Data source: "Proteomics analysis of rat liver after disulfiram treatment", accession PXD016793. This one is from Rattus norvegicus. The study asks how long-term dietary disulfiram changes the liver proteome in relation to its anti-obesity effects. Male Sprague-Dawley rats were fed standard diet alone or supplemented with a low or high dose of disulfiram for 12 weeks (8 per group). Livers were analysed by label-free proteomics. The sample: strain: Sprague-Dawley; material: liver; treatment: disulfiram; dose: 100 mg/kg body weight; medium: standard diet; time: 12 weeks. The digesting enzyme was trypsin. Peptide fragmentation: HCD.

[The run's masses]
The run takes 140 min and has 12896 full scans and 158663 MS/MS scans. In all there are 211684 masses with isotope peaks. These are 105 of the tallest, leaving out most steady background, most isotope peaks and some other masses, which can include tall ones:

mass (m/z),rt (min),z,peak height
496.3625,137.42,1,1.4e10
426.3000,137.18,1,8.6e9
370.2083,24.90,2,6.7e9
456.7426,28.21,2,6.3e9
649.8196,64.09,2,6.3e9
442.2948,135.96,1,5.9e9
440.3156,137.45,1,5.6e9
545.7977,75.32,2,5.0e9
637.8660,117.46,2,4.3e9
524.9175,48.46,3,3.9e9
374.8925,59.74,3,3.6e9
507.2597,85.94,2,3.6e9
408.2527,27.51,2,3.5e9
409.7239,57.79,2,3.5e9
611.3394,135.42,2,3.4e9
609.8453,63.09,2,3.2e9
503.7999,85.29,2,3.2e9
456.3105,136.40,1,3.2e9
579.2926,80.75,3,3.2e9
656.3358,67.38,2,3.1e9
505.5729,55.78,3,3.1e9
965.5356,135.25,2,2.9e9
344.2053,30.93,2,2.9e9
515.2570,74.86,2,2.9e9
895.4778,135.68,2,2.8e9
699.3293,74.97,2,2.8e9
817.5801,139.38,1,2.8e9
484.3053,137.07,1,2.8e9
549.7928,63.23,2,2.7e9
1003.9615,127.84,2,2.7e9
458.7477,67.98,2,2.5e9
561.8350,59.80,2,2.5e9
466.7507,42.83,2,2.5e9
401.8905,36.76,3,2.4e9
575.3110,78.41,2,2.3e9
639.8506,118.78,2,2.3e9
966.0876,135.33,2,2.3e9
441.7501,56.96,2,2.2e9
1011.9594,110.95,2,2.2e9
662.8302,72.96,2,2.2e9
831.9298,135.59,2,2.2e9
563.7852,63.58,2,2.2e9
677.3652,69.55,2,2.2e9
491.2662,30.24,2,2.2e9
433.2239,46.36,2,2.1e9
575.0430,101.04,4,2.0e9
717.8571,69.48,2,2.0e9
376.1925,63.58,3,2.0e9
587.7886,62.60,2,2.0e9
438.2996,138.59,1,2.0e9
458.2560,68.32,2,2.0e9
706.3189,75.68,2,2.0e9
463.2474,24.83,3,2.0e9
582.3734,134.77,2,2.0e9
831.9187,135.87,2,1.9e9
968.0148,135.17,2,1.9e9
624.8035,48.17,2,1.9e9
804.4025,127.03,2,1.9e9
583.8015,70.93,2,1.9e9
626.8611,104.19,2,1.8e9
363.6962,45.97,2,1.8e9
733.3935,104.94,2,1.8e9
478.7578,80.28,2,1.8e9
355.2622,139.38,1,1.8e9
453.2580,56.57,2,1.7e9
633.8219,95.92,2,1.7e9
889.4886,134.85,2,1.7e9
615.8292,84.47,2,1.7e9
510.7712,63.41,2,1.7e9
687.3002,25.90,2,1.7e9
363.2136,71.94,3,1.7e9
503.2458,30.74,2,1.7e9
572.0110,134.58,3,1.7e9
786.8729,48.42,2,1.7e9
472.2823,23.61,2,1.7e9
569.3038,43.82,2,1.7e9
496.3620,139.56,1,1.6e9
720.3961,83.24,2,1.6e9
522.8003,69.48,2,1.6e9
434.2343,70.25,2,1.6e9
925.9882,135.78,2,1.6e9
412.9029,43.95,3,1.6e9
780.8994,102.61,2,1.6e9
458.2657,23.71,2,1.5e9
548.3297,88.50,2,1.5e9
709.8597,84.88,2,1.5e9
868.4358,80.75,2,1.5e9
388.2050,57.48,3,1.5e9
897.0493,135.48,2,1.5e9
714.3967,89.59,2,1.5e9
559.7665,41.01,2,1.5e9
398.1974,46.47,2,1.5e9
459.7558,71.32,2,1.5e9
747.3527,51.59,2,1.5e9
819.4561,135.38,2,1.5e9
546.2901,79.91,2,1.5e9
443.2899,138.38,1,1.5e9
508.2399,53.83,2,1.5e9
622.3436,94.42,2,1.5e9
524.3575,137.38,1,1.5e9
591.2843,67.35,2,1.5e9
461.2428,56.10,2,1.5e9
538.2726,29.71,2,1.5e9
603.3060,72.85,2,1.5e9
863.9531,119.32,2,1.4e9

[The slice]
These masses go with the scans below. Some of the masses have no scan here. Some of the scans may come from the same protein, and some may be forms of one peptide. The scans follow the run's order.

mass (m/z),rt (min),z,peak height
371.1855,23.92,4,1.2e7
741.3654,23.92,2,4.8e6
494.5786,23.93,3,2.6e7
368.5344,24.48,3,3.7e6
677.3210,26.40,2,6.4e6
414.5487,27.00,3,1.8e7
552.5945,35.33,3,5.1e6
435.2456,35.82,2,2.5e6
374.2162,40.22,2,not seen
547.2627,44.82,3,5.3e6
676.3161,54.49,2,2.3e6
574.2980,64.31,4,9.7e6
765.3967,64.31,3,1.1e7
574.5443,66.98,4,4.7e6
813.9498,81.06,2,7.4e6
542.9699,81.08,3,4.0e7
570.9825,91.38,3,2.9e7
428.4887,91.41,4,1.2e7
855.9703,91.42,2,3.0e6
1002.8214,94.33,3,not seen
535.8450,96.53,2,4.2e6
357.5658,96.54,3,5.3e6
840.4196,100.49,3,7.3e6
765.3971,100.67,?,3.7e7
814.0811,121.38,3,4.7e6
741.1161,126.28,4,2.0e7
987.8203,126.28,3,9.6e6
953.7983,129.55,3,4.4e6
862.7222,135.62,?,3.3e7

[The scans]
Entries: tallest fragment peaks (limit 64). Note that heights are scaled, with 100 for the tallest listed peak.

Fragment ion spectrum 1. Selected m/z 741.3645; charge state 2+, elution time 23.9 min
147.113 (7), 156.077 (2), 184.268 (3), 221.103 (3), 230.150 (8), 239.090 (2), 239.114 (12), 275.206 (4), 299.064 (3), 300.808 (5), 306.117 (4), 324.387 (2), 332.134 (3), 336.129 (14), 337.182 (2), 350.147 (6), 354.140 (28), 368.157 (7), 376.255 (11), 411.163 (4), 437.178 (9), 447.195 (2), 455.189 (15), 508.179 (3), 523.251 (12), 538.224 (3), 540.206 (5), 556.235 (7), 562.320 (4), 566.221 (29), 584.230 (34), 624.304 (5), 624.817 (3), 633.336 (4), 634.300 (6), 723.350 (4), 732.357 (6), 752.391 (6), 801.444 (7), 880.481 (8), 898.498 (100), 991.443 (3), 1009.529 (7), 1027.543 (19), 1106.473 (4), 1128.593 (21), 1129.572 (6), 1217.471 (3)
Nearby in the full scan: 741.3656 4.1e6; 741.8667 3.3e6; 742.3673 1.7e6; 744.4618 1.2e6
Candidate: SEHTEPPAAADTKK, very strong
From: Na(+)/H(+) exchange regulatory cofactor NHE-RF1 (Nherf1, Q9JJ19)
Peak annotations: 147.11 is y1, 221.10 is internal HT-H2O, 230.15 is internal TK, 239.11 is internal HT, 275.21 is y2, 336.13 is b3-H2O, 350.15 is internal EHT-H2O, 354.14 is b3, 368.16 is internal EHT, 376.26 is y3, 437.18 is b4-H2O, 455.19 is b4, 523.25 is internal PPAAAD, 556.24 is a5, 562.32 is y5, 566.22 is b5-H2O, 584.23 is b5, 624.82 is y12-NH3 2+, 732.36 is precursor-H2O 2+, 801.44 is y8, 880.48 is y9-H2O, 898.50 is y9, 991.44 is b10, 1009.53 is y10-H2O, 1027.54 is y10, 1106.47 is b11, 1128.59 is y11

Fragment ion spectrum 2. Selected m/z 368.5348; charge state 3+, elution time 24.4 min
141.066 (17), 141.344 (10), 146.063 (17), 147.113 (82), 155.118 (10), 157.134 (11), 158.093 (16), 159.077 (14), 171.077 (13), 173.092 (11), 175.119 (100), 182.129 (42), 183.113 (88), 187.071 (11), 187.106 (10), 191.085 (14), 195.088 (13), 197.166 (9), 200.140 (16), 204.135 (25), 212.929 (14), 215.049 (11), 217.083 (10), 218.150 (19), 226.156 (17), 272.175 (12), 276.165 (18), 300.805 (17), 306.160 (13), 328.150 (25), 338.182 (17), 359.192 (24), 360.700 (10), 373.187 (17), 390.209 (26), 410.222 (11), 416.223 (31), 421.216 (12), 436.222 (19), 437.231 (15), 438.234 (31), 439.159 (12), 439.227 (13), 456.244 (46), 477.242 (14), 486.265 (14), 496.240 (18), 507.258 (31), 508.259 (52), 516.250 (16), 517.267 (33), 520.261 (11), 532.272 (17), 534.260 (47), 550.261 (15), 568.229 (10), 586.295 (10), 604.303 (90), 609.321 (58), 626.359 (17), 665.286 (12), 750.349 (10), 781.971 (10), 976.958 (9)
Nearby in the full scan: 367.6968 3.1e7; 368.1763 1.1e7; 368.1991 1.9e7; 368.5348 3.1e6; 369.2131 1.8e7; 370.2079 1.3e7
Candidate: KPETLGSNTR with an M+1 precursor, very strong
From: UDP-glucuronosyltransferase (Ugt2b34, D4A132)
Peak annotations: 158.09 is y1-NH3, 175.12 is y1, 226.16 is b2, 276.17 is y2, 328.15 is internal PET, 359.19 is internal TLGS, 373.19 is y3-NH3, 390.21 is y3, 438.23 is b4-H2O, 439.23 is y8 2+, 456.24 is b4, 477.24 is y4, 516.25 is y5-H2O, 534.26 is y5, 609.32 is b6-NH3, 626.36 is b6

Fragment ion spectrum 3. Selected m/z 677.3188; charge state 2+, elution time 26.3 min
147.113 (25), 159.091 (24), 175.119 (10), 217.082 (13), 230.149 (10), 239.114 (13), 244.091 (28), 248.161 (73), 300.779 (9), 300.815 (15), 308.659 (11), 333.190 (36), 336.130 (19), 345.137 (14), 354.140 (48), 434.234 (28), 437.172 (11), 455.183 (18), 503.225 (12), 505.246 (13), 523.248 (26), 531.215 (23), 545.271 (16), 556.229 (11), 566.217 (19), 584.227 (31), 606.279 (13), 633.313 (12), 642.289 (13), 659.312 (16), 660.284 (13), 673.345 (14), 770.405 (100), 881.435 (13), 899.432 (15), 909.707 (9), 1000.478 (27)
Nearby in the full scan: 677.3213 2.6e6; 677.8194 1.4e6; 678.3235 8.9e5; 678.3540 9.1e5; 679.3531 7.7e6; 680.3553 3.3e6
Against scan 1, the neutral mass is about 128.09 Da lighter. Shared peaks include that scan's b3, b4, b5 and y1. Moved by the same mass: that scan's y3 to 248.16 (y2 here), y8 to 673.35 (y7 here), y9 to 770.41 (y8 here), y10 to 899.43 (y9 here).
Candidate: SEHTEPPAAADTK, very strong
From: Na(+)/H(+) exchange regulatory cofactor NHE-RF1 (Nherf1, Q9JJ19)
Peak annotations: 147.11 is y1, 217.08 is b2, 230.15 is y2-H2O, 239.11 is internal HT, 248.16 is y2, 336.13 is b3-H2O, 354.14 is b3, 437.17 is b4-H2O, 455.18 is b4, 523.25 is internal PPAAAD, 556.23 is a5, 566.22 is b5-H2O, 584.23 is b5, 673.35 is y7, 770.41 is y8, 881.44 is y9-H2O, 899.43 is y9, 1000.48 is y10

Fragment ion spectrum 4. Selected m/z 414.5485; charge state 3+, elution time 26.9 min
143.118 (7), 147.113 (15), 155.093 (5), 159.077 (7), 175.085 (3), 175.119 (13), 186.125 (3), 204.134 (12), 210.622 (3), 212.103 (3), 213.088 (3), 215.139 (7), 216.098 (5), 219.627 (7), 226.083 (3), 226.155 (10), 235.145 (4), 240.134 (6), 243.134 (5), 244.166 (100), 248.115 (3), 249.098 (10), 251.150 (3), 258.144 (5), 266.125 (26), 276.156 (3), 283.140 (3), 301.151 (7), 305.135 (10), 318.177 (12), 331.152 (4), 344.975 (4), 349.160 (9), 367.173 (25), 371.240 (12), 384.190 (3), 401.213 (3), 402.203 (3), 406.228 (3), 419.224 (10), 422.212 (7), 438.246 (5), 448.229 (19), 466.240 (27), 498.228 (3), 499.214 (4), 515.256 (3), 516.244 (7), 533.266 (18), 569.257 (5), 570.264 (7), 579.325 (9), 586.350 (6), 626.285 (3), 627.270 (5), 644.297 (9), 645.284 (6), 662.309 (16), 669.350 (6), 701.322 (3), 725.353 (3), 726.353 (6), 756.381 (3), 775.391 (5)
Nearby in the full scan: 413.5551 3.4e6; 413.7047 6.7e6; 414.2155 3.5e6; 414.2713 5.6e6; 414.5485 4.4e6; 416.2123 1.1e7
Candidate: HQTVLENTNGK with an M+1 precursor, strong
From: Serotransferrin (Tf, P12346)
Peak annotations: 147.11 is y1, 175.09 is b3-H2O 2+, 186.13 is y2-H2O, 204.13 is y2, 215.14 is internal LE-CO, 216.10 is internal NT, 243.13 is internal LE, 248.12 is b2-H2O, 249.10 is b2-NH3, 266.13 is b2, 301.15 is y3-NH3, 318.18 is y3, 349.16 is b3-H2O, 367.17 is b3, 401.21 is y4-H2O, 419.22 is y4, 438.25 is a4, 448.23 is b4-H2O, 466.24 is b4, 515.26 is y5-H2O, 516.24 is y5-NH3, 533.27 is y5, 579.33 is b5, 644.30 is y6-H2O, 645.28 is y6-NH3, 662.31 is y6, 775.39 is y7

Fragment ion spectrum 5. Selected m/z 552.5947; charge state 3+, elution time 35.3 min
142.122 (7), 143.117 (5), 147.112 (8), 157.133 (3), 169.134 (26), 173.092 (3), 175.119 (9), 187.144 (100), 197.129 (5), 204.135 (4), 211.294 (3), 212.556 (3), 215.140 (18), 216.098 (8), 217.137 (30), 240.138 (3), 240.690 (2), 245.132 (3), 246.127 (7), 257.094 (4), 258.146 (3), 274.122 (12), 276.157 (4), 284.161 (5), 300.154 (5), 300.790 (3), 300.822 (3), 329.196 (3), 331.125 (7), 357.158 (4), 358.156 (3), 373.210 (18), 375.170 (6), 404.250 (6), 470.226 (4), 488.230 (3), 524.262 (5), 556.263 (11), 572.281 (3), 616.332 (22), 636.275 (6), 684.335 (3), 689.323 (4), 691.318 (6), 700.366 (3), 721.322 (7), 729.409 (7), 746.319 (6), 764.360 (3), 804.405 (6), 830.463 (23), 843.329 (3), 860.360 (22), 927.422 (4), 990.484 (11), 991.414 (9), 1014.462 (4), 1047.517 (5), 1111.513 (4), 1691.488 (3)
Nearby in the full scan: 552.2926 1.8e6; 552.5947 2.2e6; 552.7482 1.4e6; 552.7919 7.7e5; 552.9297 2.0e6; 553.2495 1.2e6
Candidate: TITNDPSYKENAM(+15.99)R, very strong
From: UDP-glucuronosyltransferase (Ugt2b34, D4A132)
Peak annotations: 175.12 is y1, 187.14 is a2, 197.13 is b2-H2O, 215.14 is b2, 331.13 is internal TND, 524.26 is y9-CH4SO 2+, 556.26 is y9 2+, 636.28 is y5, 689.32 is y12-CH4SO 2+, 721.32 is y12 2+, 764.36 is y6, 927.42 is y7, 1014.46 is y8, 1047.52 is y9-CH4SO, 1111.51 is y9

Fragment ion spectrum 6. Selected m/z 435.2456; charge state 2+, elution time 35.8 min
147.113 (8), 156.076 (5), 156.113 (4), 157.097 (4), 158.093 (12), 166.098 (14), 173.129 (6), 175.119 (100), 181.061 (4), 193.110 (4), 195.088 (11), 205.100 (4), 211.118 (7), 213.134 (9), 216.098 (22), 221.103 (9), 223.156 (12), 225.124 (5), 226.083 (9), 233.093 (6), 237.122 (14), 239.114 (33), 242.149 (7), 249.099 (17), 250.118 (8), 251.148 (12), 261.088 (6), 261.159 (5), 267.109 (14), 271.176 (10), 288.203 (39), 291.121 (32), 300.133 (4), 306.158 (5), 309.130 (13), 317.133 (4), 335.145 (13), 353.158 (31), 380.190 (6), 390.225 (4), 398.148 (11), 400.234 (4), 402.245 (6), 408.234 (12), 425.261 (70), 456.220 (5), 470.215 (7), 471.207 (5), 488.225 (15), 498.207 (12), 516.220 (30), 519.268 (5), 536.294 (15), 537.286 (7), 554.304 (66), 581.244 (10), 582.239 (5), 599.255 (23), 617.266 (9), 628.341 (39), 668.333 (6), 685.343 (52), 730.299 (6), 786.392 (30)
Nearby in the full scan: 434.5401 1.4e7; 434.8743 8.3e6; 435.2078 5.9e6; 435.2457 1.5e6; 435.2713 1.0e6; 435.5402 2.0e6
Candidate: no confident match

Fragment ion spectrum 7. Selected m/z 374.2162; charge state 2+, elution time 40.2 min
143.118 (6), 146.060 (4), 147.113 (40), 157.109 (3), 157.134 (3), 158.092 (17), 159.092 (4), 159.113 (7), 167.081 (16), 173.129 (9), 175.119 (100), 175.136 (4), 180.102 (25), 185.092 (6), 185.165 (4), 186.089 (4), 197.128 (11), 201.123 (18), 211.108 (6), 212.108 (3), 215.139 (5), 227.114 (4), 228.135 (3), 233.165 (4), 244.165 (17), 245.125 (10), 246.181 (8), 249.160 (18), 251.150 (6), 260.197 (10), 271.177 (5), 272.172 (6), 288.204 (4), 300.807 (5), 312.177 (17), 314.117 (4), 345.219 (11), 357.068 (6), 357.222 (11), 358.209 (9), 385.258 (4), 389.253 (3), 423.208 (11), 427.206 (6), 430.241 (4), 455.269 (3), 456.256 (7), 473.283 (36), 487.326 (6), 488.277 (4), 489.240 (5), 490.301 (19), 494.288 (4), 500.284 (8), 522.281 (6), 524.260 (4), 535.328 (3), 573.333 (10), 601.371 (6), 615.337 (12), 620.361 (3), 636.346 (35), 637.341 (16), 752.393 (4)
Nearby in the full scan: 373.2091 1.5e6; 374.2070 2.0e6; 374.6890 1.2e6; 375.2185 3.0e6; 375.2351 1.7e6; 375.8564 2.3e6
Candidate: unknown

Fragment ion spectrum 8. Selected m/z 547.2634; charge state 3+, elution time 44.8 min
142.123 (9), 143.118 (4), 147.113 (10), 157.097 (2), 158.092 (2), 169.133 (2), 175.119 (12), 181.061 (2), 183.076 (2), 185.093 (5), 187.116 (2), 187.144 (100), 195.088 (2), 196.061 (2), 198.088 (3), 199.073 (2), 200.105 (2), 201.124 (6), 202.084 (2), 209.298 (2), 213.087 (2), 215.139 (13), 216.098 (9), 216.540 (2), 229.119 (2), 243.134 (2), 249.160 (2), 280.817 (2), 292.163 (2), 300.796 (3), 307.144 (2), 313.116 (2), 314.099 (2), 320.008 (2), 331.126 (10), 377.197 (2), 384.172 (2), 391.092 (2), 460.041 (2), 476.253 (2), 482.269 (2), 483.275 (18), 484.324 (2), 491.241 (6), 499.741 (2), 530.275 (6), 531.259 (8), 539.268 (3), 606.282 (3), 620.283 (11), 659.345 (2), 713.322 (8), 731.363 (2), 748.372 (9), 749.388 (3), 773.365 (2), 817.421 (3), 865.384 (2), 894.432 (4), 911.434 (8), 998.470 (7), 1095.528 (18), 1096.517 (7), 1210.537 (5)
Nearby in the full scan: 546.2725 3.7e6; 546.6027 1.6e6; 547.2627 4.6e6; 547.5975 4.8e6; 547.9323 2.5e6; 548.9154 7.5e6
Compared with scan 5, this peptide measures about 15.99 Da lighter. Shared peaks include scan 5's b2 and y1. Shifted by that mass: scan 5's y5 to 620.28, y6 to 748.37, y7 to 911.43, y8 to 998.47, y9 to 1095.53.
Candidate: TITNDPSYKENAMR, very strong
From: UDP-glucuronosyltransferase (Ugt2b34, D4A132)
Peak annotations: 157.10 is internal PS-CO, 158.09 is y1-NH3, 175.12 is y1, 185.09 is internal PS, 187.14 is a2, 198.09 is internal TN-H2O, 213.09 is internal DP, 215.14 is b2, 216.10 is internal TN, 292.16 is internal YK, 313.12 is internal TND-H2O, 331.13 is internal TND, 377.20 is y3, 476.25 is internal PSYK, 491.24 is y4, 499.74 is y8 2+, 539.27 is y9-H2O 2+, 620.28 is y5, 713.32 is y12 2+, 731.36 is y6-NH3, 748.37 is y6, 911.43 is y7, 998.47 is y8, 1095.53 is y9, 1210.54 is y10

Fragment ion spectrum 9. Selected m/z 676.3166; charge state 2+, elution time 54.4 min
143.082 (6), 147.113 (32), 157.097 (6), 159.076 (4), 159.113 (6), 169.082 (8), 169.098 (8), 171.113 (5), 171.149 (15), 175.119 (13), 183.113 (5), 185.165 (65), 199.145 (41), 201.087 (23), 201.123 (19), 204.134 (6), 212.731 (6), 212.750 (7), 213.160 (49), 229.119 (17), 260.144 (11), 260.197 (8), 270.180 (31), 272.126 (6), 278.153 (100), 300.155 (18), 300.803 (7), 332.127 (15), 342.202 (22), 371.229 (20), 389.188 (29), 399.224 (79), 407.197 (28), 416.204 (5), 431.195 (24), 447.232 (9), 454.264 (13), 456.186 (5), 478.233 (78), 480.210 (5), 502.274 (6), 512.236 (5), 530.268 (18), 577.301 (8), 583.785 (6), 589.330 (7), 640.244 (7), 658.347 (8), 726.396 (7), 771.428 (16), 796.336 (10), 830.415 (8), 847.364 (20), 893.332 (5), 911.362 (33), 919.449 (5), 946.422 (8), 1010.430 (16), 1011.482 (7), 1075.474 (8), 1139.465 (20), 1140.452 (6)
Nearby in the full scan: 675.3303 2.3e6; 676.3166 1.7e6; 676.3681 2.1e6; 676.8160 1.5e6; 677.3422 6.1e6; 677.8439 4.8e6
Candidate: IVEVN(+0.98)GVC(+57.02)M(+15.99)EGK, very strong
From: Na(+)/H(+) exchange regulatory cofactor NHE-RF1 (Nherf1, Q9JJ19)
Peak annotations: 147.11 is y1, 185.17 is a2, 204.13 is y2, 213.16 is b2, 272.13 is internal VN(+0.98)G, 342.20 is b3, 456.19 is y8 2+, 480.21 is y4, 640.24 is y5, 796.34 is y7, 847.36 is y8-CH4SO, 911.36 is y8, 1010.43 is y9, 1075.47 is y10-CH4SO, 1139.47 is y10

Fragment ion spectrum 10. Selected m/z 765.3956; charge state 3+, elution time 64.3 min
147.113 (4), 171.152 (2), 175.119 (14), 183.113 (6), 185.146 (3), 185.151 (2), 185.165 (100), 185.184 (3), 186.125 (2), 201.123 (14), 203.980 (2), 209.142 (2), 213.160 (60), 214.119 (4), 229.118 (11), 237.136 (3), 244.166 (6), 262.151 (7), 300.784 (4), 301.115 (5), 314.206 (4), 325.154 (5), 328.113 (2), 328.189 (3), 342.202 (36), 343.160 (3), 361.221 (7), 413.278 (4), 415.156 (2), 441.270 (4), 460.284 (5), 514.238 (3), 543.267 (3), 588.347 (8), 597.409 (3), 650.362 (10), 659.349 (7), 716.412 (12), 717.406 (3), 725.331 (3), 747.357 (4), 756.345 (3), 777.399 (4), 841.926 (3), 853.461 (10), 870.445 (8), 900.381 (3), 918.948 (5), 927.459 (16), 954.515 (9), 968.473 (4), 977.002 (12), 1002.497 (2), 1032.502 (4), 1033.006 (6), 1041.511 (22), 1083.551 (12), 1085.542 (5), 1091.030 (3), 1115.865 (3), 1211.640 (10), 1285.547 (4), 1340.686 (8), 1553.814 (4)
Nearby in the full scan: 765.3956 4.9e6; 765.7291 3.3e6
Candidate: LVEVNGENVEKETHQQVVSR, very strong
From: Na(+)/H(+) exchange regulatory cofactor NHE-RF1 (Nherf1, Q9JJ19)
Peak annotations: 175.12 is y1, 185.17 is a2, 186.13 is internal VN-CO, 201.12 is internal VE-CO, 213.16 is b2, 214.12 is internal VN, 229.12 is internal VE, 262.15 is y2, 301.12 is internal NGE, 314.21 is a3, 325.15 is internal EVN-H2O, 328.19 is internal VEV, 342.20 is b3, 343.16 is internal EVN, 361.22 is y3, 413.28 is a4, 415.16 is internal NGEN, 441.27 is b4, 460.28 is y4, 588.35 is y5, 716.41 is y6, 777.40 is y13 2+, 841.93 is y14 2+, 853.46 is y7, 870.45 is y15 2+, 918.95 is y16-NH3 2+, 927.46 is y16 2+, 954.52 is y8, 968.47 is y17-NH3 2+, 977.00 is y17 2+, 1032.50 is y18-H2O 2+, 1033.01 is y18-NH3 2+, 1041.51 is y18 2+, 1083.55 is b10, 1091.03 is y19 2+, 1211.64 is b11, 1340.69 is b12, 1553.81 is y13

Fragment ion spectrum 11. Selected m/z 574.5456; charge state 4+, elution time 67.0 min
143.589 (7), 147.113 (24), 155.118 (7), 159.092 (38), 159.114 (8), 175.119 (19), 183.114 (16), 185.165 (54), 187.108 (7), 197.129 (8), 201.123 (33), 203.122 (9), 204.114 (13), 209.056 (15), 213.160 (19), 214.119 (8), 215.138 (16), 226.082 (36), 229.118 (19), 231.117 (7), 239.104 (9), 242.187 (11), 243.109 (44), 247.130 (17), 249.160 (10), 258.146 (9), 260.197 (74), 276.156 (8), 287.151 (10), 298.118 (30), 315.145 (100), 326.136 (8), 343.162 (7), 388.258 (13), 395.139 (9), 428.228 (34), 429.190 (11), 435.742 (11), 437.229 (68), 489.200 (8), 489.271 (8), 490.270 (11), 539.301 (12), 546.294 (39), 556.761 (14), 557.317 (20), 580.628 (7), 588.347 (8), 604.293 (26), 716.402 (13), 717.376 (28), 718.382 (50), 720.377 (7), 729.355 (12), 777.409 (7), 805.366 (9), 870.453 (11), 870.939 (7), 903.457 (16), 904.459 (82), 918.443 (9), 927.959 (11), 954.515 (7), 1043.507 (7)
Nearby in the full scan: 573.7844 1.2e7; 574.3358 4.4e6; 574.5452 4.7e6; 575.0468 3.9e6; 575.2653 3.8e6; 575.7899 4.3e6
Compared with scan 10, this peptide measures about 0.99 Da heavier. Shared peaks include scan 10's b2, y1, y5, y6, y8 and y13 2+. Shifted by that mass, divided by the ion's charge: scan 10's y16 2+ to 927.96.
Candidate: LVEVN(+0.98)GENVEKETHQQVVSR, moderate
From: Na(+)/H(+) exchange regulatory cofactor NHE-RF1 (Nherf1, Q9JJ19), if the peptide is right
Peak annotations: 175.12 is y1, 185.17 is a2, 213.16 is b2, 580.63 is y15 3+, 588.35 is y5, 716.40 is y6, 720.38 is y12 2+, 777.41 is y13 2+, 918.44 is b16 2+, 927.96 is y16 2+, 954.52 is y8

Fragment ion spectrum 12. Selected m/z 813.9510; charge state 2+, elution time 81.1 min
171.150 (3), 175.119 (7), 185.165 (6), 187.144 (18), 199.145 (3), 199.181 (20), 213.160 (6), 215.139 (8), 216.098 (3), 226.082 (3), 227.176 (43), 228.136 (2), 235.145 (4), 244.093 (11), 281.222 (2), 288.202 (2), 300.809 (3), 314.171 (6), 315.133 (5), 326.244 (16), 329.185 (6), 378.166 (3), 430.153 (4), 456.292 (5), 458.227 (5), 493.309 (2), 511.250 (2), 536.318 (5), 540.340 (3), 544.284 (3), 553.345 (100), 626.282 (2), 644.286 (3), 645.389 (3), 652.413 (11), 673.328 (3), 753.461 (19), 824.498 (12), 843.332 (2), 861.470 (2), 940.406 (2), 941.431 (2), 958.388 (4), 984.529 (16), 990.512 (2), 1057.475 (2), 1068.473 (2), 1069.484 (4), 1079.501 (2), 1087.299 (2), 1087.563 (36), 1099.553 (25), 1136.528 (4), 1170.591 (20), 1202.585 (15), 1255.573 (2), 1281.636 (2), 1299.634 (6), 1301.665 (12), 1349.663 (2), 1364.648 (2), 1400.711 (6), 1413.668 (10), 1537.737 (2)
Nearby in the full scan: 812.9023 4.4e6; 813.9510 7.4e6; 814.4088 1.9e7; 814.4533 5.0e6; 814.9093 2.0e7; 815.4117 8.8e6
Candidate: LLVVDPETDEQLKK, very strong
From: Na(+)/H(+) exchange regulatory cofactor NHE-RF1 (Nherf1, Q9JJ19)
Peak annotations: 199.18 is a2, 227.18 is b2, 314.17 is internal VVD, 326.24 is b3, 540.34 is b5, 544.28 is y9 2+, 645.39 is y5, 861.47 is y7, 990.51 is y8, 1087.56 is y9, 1202.59 is y10, 1301.67 is y11, 1400.71 is y12
Further peaks fit a co-eluting peptide: TLNEADC(+57.02)ATVPPAIR, 2+, precursor 814.41. Ions: 175.12 is y1, 215.14 is b2, 288.20 is y2, 456.29 is y4, 458.23 is b4, 553.35 is y5, 644.29 is b6, 652.41 is y6, 753.46 is y7, 824.50 is y8, 984.53 is y9, 1099.55 is y10, 1170.59 is y11, 1299.63 is y12

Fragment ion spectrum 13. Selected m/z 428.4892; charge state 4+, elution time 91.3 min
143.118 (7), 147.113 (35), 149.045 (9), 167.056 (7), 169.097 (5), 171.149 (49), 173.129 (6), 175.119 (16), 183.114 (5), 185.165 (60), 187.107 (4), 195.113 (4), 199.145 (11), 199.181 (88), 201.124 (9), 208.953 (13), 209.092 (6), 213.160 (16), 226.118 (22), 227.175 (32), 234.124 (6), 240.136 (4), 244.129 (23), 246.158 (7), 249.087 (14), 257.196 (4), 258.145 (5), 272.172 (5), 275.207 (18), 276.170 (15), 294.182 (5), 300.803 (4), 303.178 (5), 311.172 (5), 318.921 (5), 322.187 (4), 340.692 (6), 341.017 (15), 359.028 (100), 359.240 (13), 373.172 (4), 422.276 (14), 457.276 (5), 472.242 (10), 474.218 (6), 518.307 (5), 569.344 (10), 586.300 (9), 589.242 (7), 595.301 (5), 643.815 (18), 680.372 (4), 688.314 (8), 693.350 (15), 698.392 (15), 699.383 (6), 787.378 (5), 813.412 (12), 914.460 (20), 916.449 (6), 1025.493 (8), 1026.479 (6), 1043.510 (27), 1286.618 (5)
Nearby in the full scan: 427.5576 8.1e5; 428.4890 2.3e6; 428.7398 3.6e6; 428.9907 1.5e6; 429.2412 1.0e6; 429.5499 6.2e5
Candidate: LLVVDKETDEFFKK, very strong
From: Na(+)/H(+) exchange regulatory cofactor NHE-RF1 (Nherf1, Q9JJ19)
Peak annotations: 147.11 is y1, 199.18 is a2, 227.18 is b2, 257.20 is y2-H2O, 275.21 is y2, 340.69 is y5-H2O 2+, 373.17 is internal DKE, 422.28 is y3, 472.24 is internal VDKE, 474.22 is internal DKET, 569.34 is y4, 586.30 is y9 2+, 643.82 is y10 2+, 680.37 is y5-H2O, 693.35 is y11 2+, 698.39 is y5, 813.41 is y6, 914.46 is y7, 1025.49 is y8-H2O, 1026.48 is y8-NH3, 1043.51 is y8, 1286.62 is y10

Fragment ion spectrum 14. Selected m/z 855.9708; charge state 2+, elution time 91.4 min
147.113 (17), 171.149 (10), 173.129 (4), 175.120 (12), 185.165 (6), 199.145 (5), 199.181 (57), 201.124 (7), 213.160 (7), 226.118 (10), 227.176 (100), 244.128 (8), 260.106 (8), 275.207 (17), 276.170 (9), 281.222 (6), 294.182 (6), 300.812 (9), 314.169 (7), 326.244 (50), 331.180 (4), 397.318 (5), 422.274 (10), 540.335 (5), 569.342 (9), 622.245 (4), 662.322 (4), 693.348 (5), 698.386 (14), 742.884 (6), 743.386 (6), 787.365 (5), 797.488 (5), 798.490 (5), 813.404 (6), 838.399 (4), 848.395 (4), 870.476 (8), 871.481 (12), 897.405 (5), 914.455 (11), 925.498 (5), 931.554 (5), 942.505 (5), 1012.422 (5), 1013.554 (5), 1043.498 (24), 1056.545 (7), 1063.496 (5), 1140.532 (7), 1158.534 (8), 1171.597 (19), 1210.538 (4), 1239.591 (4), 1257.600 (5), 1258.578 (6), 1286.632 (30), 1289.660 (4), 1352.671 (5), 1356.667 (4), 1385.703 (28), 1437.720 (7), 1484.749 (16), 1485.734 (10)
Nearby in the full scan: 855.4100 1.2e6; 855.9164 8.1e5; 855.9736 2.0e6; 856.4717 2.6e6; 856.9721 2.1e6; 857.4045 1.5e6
Same neutral mass as scan 13, at another charge and at about the same time. Shared peaks include that scan's y3, y4, y5, y6, y7, y8, y10 and y11 2+.
Candidate: LLVVDKETDEFFKK, very strong
From: Na(+)/H(+) exchange regulatory cofactor NHE-RF1 (Nherf1, Q9JJ19)
Peak annotations: 147.11 is y1, 171.15 is internal VV-CO, 185.17 is internal LV-CO, 199.15 is internal VV, 199.18 is a2, 213.16 is internal LV, 227.18 is b2, 244.13 is internal DK, 275.21 is y2, 276.17 is internal FK, 314.17 is internal VVD, 326.24 is b3, 422.27 is y3, 540.34 is b5, 569.34 is y4, 693.35 is y11 2+, 698.39 is y5, 742.88 is y12 2+, 743.39 is y12 2+ iso1, 797.49 is b7, 798.49 is b7 iso1, 813.40 is y6, 914.46 is y7, 1013.55 is b9, 1043.50 is y8, 1171.60 is y9, 1286.63 is y10, 1289.66 is b11, 1385.70 is y11, 1484.75 is y12

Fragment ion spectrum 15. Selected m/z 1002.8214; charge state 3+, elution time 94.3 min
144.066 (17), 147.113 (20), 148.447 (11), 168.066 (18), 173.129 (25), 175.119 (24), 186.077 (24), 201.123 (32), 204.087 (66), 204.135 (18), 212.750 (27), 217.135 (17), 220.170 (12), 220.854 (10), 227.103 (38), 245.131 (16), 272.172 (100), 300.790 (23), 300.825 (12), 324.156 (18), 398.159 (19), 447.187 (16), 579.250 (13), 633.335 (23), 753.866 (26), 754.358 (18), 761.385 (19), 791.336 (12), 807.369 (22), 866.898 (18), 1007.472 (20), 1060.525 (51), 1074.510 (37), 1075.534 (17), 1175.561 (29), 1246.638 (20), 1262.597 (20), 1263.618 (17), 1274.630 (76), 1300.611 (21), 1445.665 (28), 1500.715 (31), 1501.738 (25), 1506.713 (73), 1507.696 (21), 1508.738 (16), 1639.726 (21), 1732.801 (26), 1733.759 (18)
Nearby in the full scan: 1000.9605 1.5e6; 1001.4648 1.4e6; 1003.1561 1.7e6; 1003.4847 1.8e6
Candidate: VTPSQEHLDGPLPEPFSN(+0.98)GEIQKENSR, strong
From: Na(+)/H(+) exchange regulatory cofactor NHE-RF1 (Nherf1, Q9JJ19)
Peak annotations: 173.13 is a2, 175.12 is y1, 201.12 is b2, 227.10 is internal PE, 324.16 is internal PEP, 447.19 is internal PFSN(+0.98), 579.25 is internal PSQEH, 633.34 is y5, 753.87 is y13 2+, 761.39 is y6, 866.90 is y15 2+, 1007.47 is b9, 1060.53 is y9, 1175.56 is y10, 1246.64 is a12, 1262.60 is y11, 1274.63 is b12, 1445.67 is y26-NH3 2+, 1500.72 is b14, 1506.71 is y13, 1732.80 is y15

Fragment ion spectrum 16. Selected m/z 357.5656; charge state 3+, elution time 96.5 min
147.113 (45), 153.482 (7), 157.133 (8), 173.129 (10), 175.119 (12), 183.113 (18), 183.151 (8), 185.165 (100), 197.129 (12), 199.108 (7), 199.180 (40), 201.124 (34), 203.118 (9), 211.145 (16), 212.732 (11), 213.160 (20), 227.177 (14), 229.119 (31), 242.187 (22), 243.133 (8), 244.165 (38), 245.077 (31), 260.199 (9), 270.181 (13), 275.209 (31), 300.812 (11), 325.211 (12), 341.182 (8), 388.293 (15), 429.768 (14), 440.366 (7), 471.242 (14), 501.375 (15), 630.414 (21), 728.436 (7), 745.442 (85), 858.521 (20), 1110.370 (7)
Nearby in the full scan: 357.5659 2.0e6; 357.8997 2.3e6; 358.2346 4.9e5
Candidate: VILDELLKK, very strong
From: UDP-glucuronosyltransferase (Ugt2b34, D4A132)
Peak annotations: 147.11 is y1, 185.17 is a2, 199.18 is internal IL-CO, 201.12 is internal LD-CO, 213.16 is b2, 227.18 is internal IL, 229.12 is internal LD, 242.19 is internal LK, 243.13 is internal EL, 245.08 is internal DE, 275.21 is y2, 388.29 is y3, 429.77 is y7 2+, 471.24 is internal ILDE, 501.38 is y4, 630.41 is y5, 745.44 is y6, 858.52 is y7

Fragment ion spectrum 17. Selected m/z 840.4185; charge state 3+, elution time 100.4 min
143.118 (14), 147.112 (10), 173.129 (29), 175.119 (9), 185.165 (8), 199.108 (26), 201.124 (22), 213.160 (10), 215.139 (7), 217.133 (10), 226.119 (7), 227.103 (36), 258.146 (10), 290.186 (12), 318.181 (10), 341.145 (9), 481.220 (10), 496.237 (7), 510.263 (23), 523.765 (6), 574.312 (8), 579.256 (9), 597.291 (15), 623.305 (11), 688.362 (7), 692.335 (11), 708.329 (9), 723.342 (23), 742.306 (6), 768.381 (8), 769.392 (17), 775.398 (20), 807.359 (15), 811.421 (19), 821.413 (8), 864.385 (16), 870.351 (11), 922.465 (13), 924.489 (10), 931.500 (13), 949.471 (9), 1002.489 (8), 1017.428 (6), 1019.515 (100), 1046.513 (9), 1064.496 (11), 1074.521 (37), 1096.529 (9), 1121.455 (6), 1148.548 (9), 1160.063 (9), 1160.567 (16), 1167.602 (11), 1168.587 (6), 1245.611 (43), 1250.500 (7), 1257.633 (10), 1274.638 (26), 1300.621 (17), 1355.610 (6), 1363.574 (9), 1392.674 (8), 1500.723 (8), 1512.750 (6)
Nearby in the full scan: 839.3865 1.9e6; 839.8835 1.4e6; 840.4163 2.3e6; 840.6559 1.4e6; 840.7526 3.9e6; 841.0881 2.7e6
Relative to scan 15, this peptide measures about 487.21 Da lighter. Shared peaks include scan 15's b2, b12 and b14. Shifted by that mass, divided by the ion's charge: scan 15's y10 to 688.36 (y6 here), y11 to 775.40 (y7 here), y13 to 1019.52 (y9 here), y13 2+ to 510.26 (y9 2+ here), y15 to 1245.61 (y11 here).
Candidate: VTPSQEHLDGPLPEPFSNGEIQK, very strong
From: Na(+)/H(+) exchange regulatory cofactor NHE-RF1 (Nherf1, Q9JJ19)
Peak annotations: 147.11 is y1, 173.13 is a2, 199.11 is internal TP, 201.12 is b2, 227.10 is internal PE, 258.15 is y2-NH3, 496.24 is b5-NH3, 510.26 is y9 2+, 574.31 is y5, 623.31 is y11 2+, 688.36 is y6, 692.34 is internal PSQEHL, 775.40 is y7, 922.47 is y8, 1002.49 is y9-NH3, 1019.52 is y9, 1064.50 is b10, 1148.55 is y10, 1160.06 is y21 2+, 1160.57 is y21 2+ iso1, 1245.61 is y11, 1257.63 is b12-NH3, 1274.64 is b12, 1500.72 is b14, 1512.75 is y14
Further peaks fit a co-eluting peptide: LEHDVNIQFPDKDDGNQPQDQITITGYEK, 4+, precursor 840.15. Ions: 597.29 is y5, 708.33 is b6, 811.42 is y7, 821.41 is b7, 949.47 is b8

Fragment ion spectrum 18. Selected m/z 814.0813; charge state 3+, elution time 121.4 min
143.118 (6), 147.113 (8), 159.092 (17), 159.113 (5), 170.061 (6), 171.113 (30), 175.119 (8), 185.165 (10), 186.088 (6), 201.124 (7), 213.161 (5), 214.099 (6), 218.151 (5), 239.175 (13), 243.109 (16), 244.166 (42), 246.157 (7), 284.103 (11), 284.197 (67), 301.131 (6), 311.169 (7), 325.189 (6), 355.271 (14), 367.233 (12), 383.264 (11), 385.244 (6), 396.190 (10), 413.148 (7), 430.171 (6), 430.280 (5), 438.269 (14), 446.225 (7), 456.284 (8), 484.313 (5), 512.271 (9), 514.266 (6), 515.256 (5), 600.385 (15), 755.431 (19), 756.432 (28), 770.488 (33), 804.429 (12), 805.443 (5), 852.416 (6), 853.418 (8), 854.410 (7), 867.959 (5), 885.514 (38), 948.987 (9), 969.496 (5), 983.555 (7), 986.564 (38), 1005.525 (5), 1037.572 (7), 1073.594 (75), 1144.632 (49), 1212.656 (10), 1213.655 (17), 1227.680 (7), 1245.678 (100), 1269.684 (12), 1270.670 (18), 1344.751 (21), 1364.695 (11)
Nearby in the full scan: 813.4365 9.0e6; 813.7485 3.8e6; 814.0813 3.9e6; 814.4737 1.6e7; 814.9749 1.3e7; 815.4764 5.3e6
Candidate: WNELYTEVLGRPTTLSETMAK with an M+1 precursor, moderate
From: UDP-glucuronosyltransferase (Ugt2b34, D4A132), if the peptide is right
Peak annotations: 147.11 is y1, 159.09 is imm. W, 201.12 is y2-NH3, 218.15 is y2, 284.10 is b2-NH3, 301.13 is b2, 413.15 is b3-NH3, 430.17 is b3, 948.99 is y17 2+, 1005.53 is y18 2+

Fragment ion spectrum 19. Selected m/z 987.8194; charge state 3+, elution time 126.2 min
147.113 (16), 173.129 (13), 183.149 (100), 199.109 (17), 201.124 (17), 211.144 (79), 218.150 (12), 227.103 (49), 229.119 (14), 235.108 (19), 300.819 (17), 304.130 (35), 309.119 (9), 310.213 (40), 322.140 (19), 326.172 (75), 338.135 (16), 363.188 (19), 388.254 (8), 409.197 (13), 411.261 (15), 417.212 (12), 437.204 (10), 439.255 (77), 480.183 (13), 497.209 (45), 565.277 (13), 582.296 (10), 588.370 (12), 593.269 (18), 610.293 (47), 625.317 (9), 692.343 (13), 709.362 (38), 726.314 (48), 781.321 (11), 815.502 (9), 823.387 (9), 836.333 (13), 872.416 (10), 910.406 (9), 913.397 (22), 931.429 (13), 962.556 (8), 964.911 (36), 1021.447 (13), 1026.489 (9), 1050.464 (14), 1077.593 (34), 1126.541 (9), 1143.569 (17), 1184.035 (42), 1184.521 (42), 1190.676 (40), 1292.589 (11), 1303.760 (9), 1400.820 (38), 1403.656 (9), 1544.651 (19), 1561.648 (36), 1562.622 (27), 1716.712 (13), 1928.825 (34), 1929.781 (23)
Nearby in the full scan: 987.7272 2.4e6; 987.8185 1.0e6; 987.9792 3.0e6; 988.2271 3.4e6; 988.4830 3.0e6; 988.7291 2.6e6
Candidate: RHDSTEPSSTSSSSDPILDFNISLAVAK, very strong
From: Na(+)/H(+) exchange regulatory cofactor NHE-RF1 (Nherf1, Q9JJ19)
Peak annotations: 147.11 is y1, 201.12 is y2-NH3, 218.15 is y2, 326.17 is internal DPI, 388.25 is y4, 409.20 is b3, 439.26 is internal DPIL, 588.37 is y6, 593.27 is b11 2+, 726.31 is b6, 781.32 is b15 2+, 815.50 is y8, 910.41 is b8, 962.56 is y9, 1077.59 is y10, 1190.68 is y11, 1303.76 is y12, 1400.82 is y13, 1561.65 is b15

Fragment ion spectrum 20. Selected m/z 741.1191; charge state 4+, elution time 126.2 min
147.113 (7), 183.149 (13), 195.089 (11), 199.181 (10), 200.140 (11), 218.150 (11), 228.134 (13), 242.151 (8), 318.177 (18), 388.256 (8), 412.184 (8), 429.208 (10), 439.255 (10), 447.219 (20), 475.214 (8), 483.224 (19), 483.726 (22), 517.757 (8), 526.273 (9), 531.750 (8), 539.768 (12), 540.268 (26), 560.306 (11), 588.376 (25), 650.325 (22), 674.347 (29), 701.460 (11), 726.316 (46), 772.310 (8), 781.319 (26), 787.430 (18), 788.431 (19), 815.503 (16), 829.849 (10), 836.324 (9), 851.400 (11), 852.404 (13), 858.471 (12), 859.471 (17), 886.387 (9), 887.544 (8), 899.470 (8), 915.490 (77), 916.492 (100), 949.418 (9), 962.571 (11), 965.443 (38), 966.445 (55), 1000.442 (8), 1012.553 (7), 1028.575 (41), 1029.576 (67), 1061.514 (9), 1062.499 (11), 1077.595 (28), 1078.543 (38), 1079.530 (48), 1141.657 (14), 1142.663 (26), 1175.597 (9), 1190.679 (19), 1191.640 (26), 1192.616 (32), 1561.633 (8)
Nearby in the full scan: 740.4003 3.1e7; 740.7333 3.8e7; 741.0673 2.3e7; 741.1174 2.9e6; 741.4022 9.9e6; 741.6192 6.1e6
Same neutral mass as scan 19, in a different charge state and at about the same time. The peaks in common include scan 19's y1, y2, y4, y6, y8, y9, y10 and y11.
Candidate: RHDSTEPSSTSSSSDPILDFNISLAVAK, strong
From: Na(+)/H(+) exchange regulatory cofactor NHE-RF1 (Nherf1, Q9JJ19)
Peak annotations: 147.11 is y1, 200.14 is y2-H2O, 218.15 is y2, 242.15 is internal AVA, 388.26 is y4, 412.18 is b7 2+, 439.26 is internal DPIL, 588.38 is y6, 701.46 is y7, 726.32 is b6, 772.31 is b15-H2O 2+, 781.32 is b15 2+, 815.50 is y8, 829.85 is b16 2+, 886.39 is b17 2+, 962.57 is y9, 1000.44 is b19 2+, 1061.51 is y21-NH3 2+, 1077.60 is y10, 1190.68 is y11, 1561.63 is b15
Further peaks fit a co-eluting peptide: GHLDNISNNLLIGAINIENGK, 3+, precursor 740.40. Ions: 195.09 is b2, 318.18 is y3, 447.22 is y4, 560.31 is y5, 650.33 is b6, 674.35 is y6, 787.43 is y7, 851.40 is b8, 858.47 is y8, 915.49 is y9, 965.44 is b9, 1028.58 is y10, 1141.66 is y11

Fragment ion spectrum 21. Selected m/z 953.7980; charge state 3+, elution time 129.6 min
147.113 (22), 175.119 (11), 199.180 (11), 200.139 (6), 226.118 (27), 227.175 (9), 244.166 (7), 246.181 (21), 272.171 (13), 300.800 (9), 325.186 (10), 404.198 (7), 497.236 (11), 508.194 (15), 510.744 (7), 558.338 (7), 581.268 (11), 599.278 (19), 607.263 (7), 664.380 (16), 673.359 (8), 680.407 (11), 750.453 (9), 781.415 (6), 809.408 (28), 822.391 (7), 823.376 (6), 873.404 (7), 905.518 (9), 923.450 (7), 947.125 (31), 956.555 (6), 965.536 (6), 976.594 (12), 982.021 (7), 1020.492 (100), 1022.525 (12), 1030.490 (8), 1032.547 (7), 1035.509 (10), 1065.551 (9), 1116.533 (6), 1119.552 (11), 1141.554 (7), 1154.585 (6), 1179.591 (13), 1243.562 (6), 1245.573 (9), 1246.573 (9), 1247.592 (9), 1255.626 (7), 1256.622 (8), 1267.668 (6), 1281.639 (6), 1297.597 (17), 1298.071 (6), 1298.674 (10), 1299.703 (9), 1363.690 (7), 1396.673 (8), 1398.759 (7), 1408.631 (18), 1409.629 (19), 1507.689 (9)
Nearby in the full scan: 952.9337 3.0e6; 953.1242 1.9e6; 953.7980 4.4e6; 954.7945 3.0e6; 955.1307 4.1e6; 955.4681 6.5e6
Candidate: HSSSSLPLPEFVDNTQVPTYC(+57.02)LNPR with an M+1 precursor, strong
From: TBC1 domain family member 24 (Tbc1d24, A0A0G2K5B0)
Peak annotations: 175.12 is y1, 272.17 is y2, 325.19 is internal QVP, 510.74 is y8 2+, 581.27 is b6-H2O, 599.28 is b6, 781.42 is a8, 809.41 is b8, 822.39 is y6, 923.45 is y7, 1020.49 is y8, 1035.51 is b10, 1119.55 is y9, 1281.64 is b12, 1396.67 is b13

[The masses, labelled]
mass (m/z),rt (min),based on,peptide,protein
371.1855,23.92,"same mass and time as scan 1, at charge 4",SEHTEPPAAADTKK,Nherf1
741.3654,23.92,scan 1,SEHTEPPAAADTKK,Nherf1
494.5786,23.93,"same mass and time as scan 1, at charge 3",SEHTEPPAAADTKK,Nherf1
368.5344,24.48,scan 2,KPETLGSNTR with an M+1 precursor,Ugt2b34
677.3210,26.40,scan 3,SEHTEPPAAADTK,Nherf1
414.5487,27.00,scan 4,HQTVLENTNGK with an M+1 precursor,Tf
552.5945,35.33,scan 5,TITNDPSYKENAM(+15.99)R,Ugt2b34
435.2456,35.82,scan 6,unlabelled,-
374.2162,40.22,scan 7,unlabelled,-
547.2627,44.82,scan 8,TITNDPSYKENAMR,Ugt2b34
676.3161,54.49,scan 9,IVEVN(+0.98)GVC(+57.02)M(+15.99)EGK,Nherf1
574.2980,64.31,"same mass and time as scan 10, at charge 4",LVEVNGENVEKETHQQVVSR,Nherf1
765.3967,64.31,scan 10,LVEVNGENVEKETHQQVVSR,Nherf1
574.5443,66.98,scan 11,LVEVN(+0.98)GENVEKETHQQVVSR (uncertain),"Nherf1, if the peptide is right"
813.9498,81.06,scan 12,LLVVDPETDEQLKK,Nherf1
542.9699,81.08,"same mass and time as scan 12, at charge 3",LLVVDPETDEQLKK,Nherf1
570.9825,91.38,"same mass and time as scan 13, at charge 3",LLVVDKETDEFFKK,Nherf1
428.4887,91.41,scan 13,LLVVDKETDEFFKK,Nherf1
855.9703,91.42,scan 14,LLVVDKETDEFFKK,Nherf1
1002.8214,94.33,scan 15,VTPSQEHLDGPLPEPFSN(+0.98)GEIQKENSR,Nherf1
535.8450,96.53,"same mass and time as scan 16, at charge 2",VILDELLKK,Ugt2b34
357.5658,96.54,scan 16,VILDELLKK,Ugt2b34
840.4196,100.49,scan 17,VTPSQEHLDGPLPEPFSNGEIQK,Nherf1
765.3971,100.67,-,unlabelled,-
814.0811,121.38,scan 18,WNELYTEVLGRPTTLSETMAK with an M+1 precursor (uncertain),"Ugt2b34, if the peptide is right"
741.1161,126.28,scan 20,RHDSTEPSSTSSSSDPILDFNISLAVAK,Nherf1
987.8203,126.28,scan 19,RHDSTEPSSTSSSSDPILDFNISLAVAK,Nherf1
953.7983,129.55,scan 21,HSSSSLPLPEFVDNTQVPTYC(+57.02)LNPR with an M+1 precursor,Tbc1d24
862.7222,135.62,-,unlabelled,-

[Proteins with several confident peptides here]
- Scans 1, 3, 9, 10, 12, 13, 14, 15, 17, 19 and 20: 9 peptides of Na(+)/H(+) exchange regulatory cofactor NHE-RF1 (Nherf1, Q9JJ19). These scans cover residues 59-78, 88-101, 117-130, 196-207, 225-238, 241-267 and 302-329 of its 356 residues. Scan 11 may belong here too.
- Scans 2, 5, 8 and 16: 3 peptides of UDP-glucuronosyltransferase (Ugt2b34, D4A132). These scans cover residues 43-51, 346-355 and 434-447 of its 532 residues. Scan 18 may belong here too.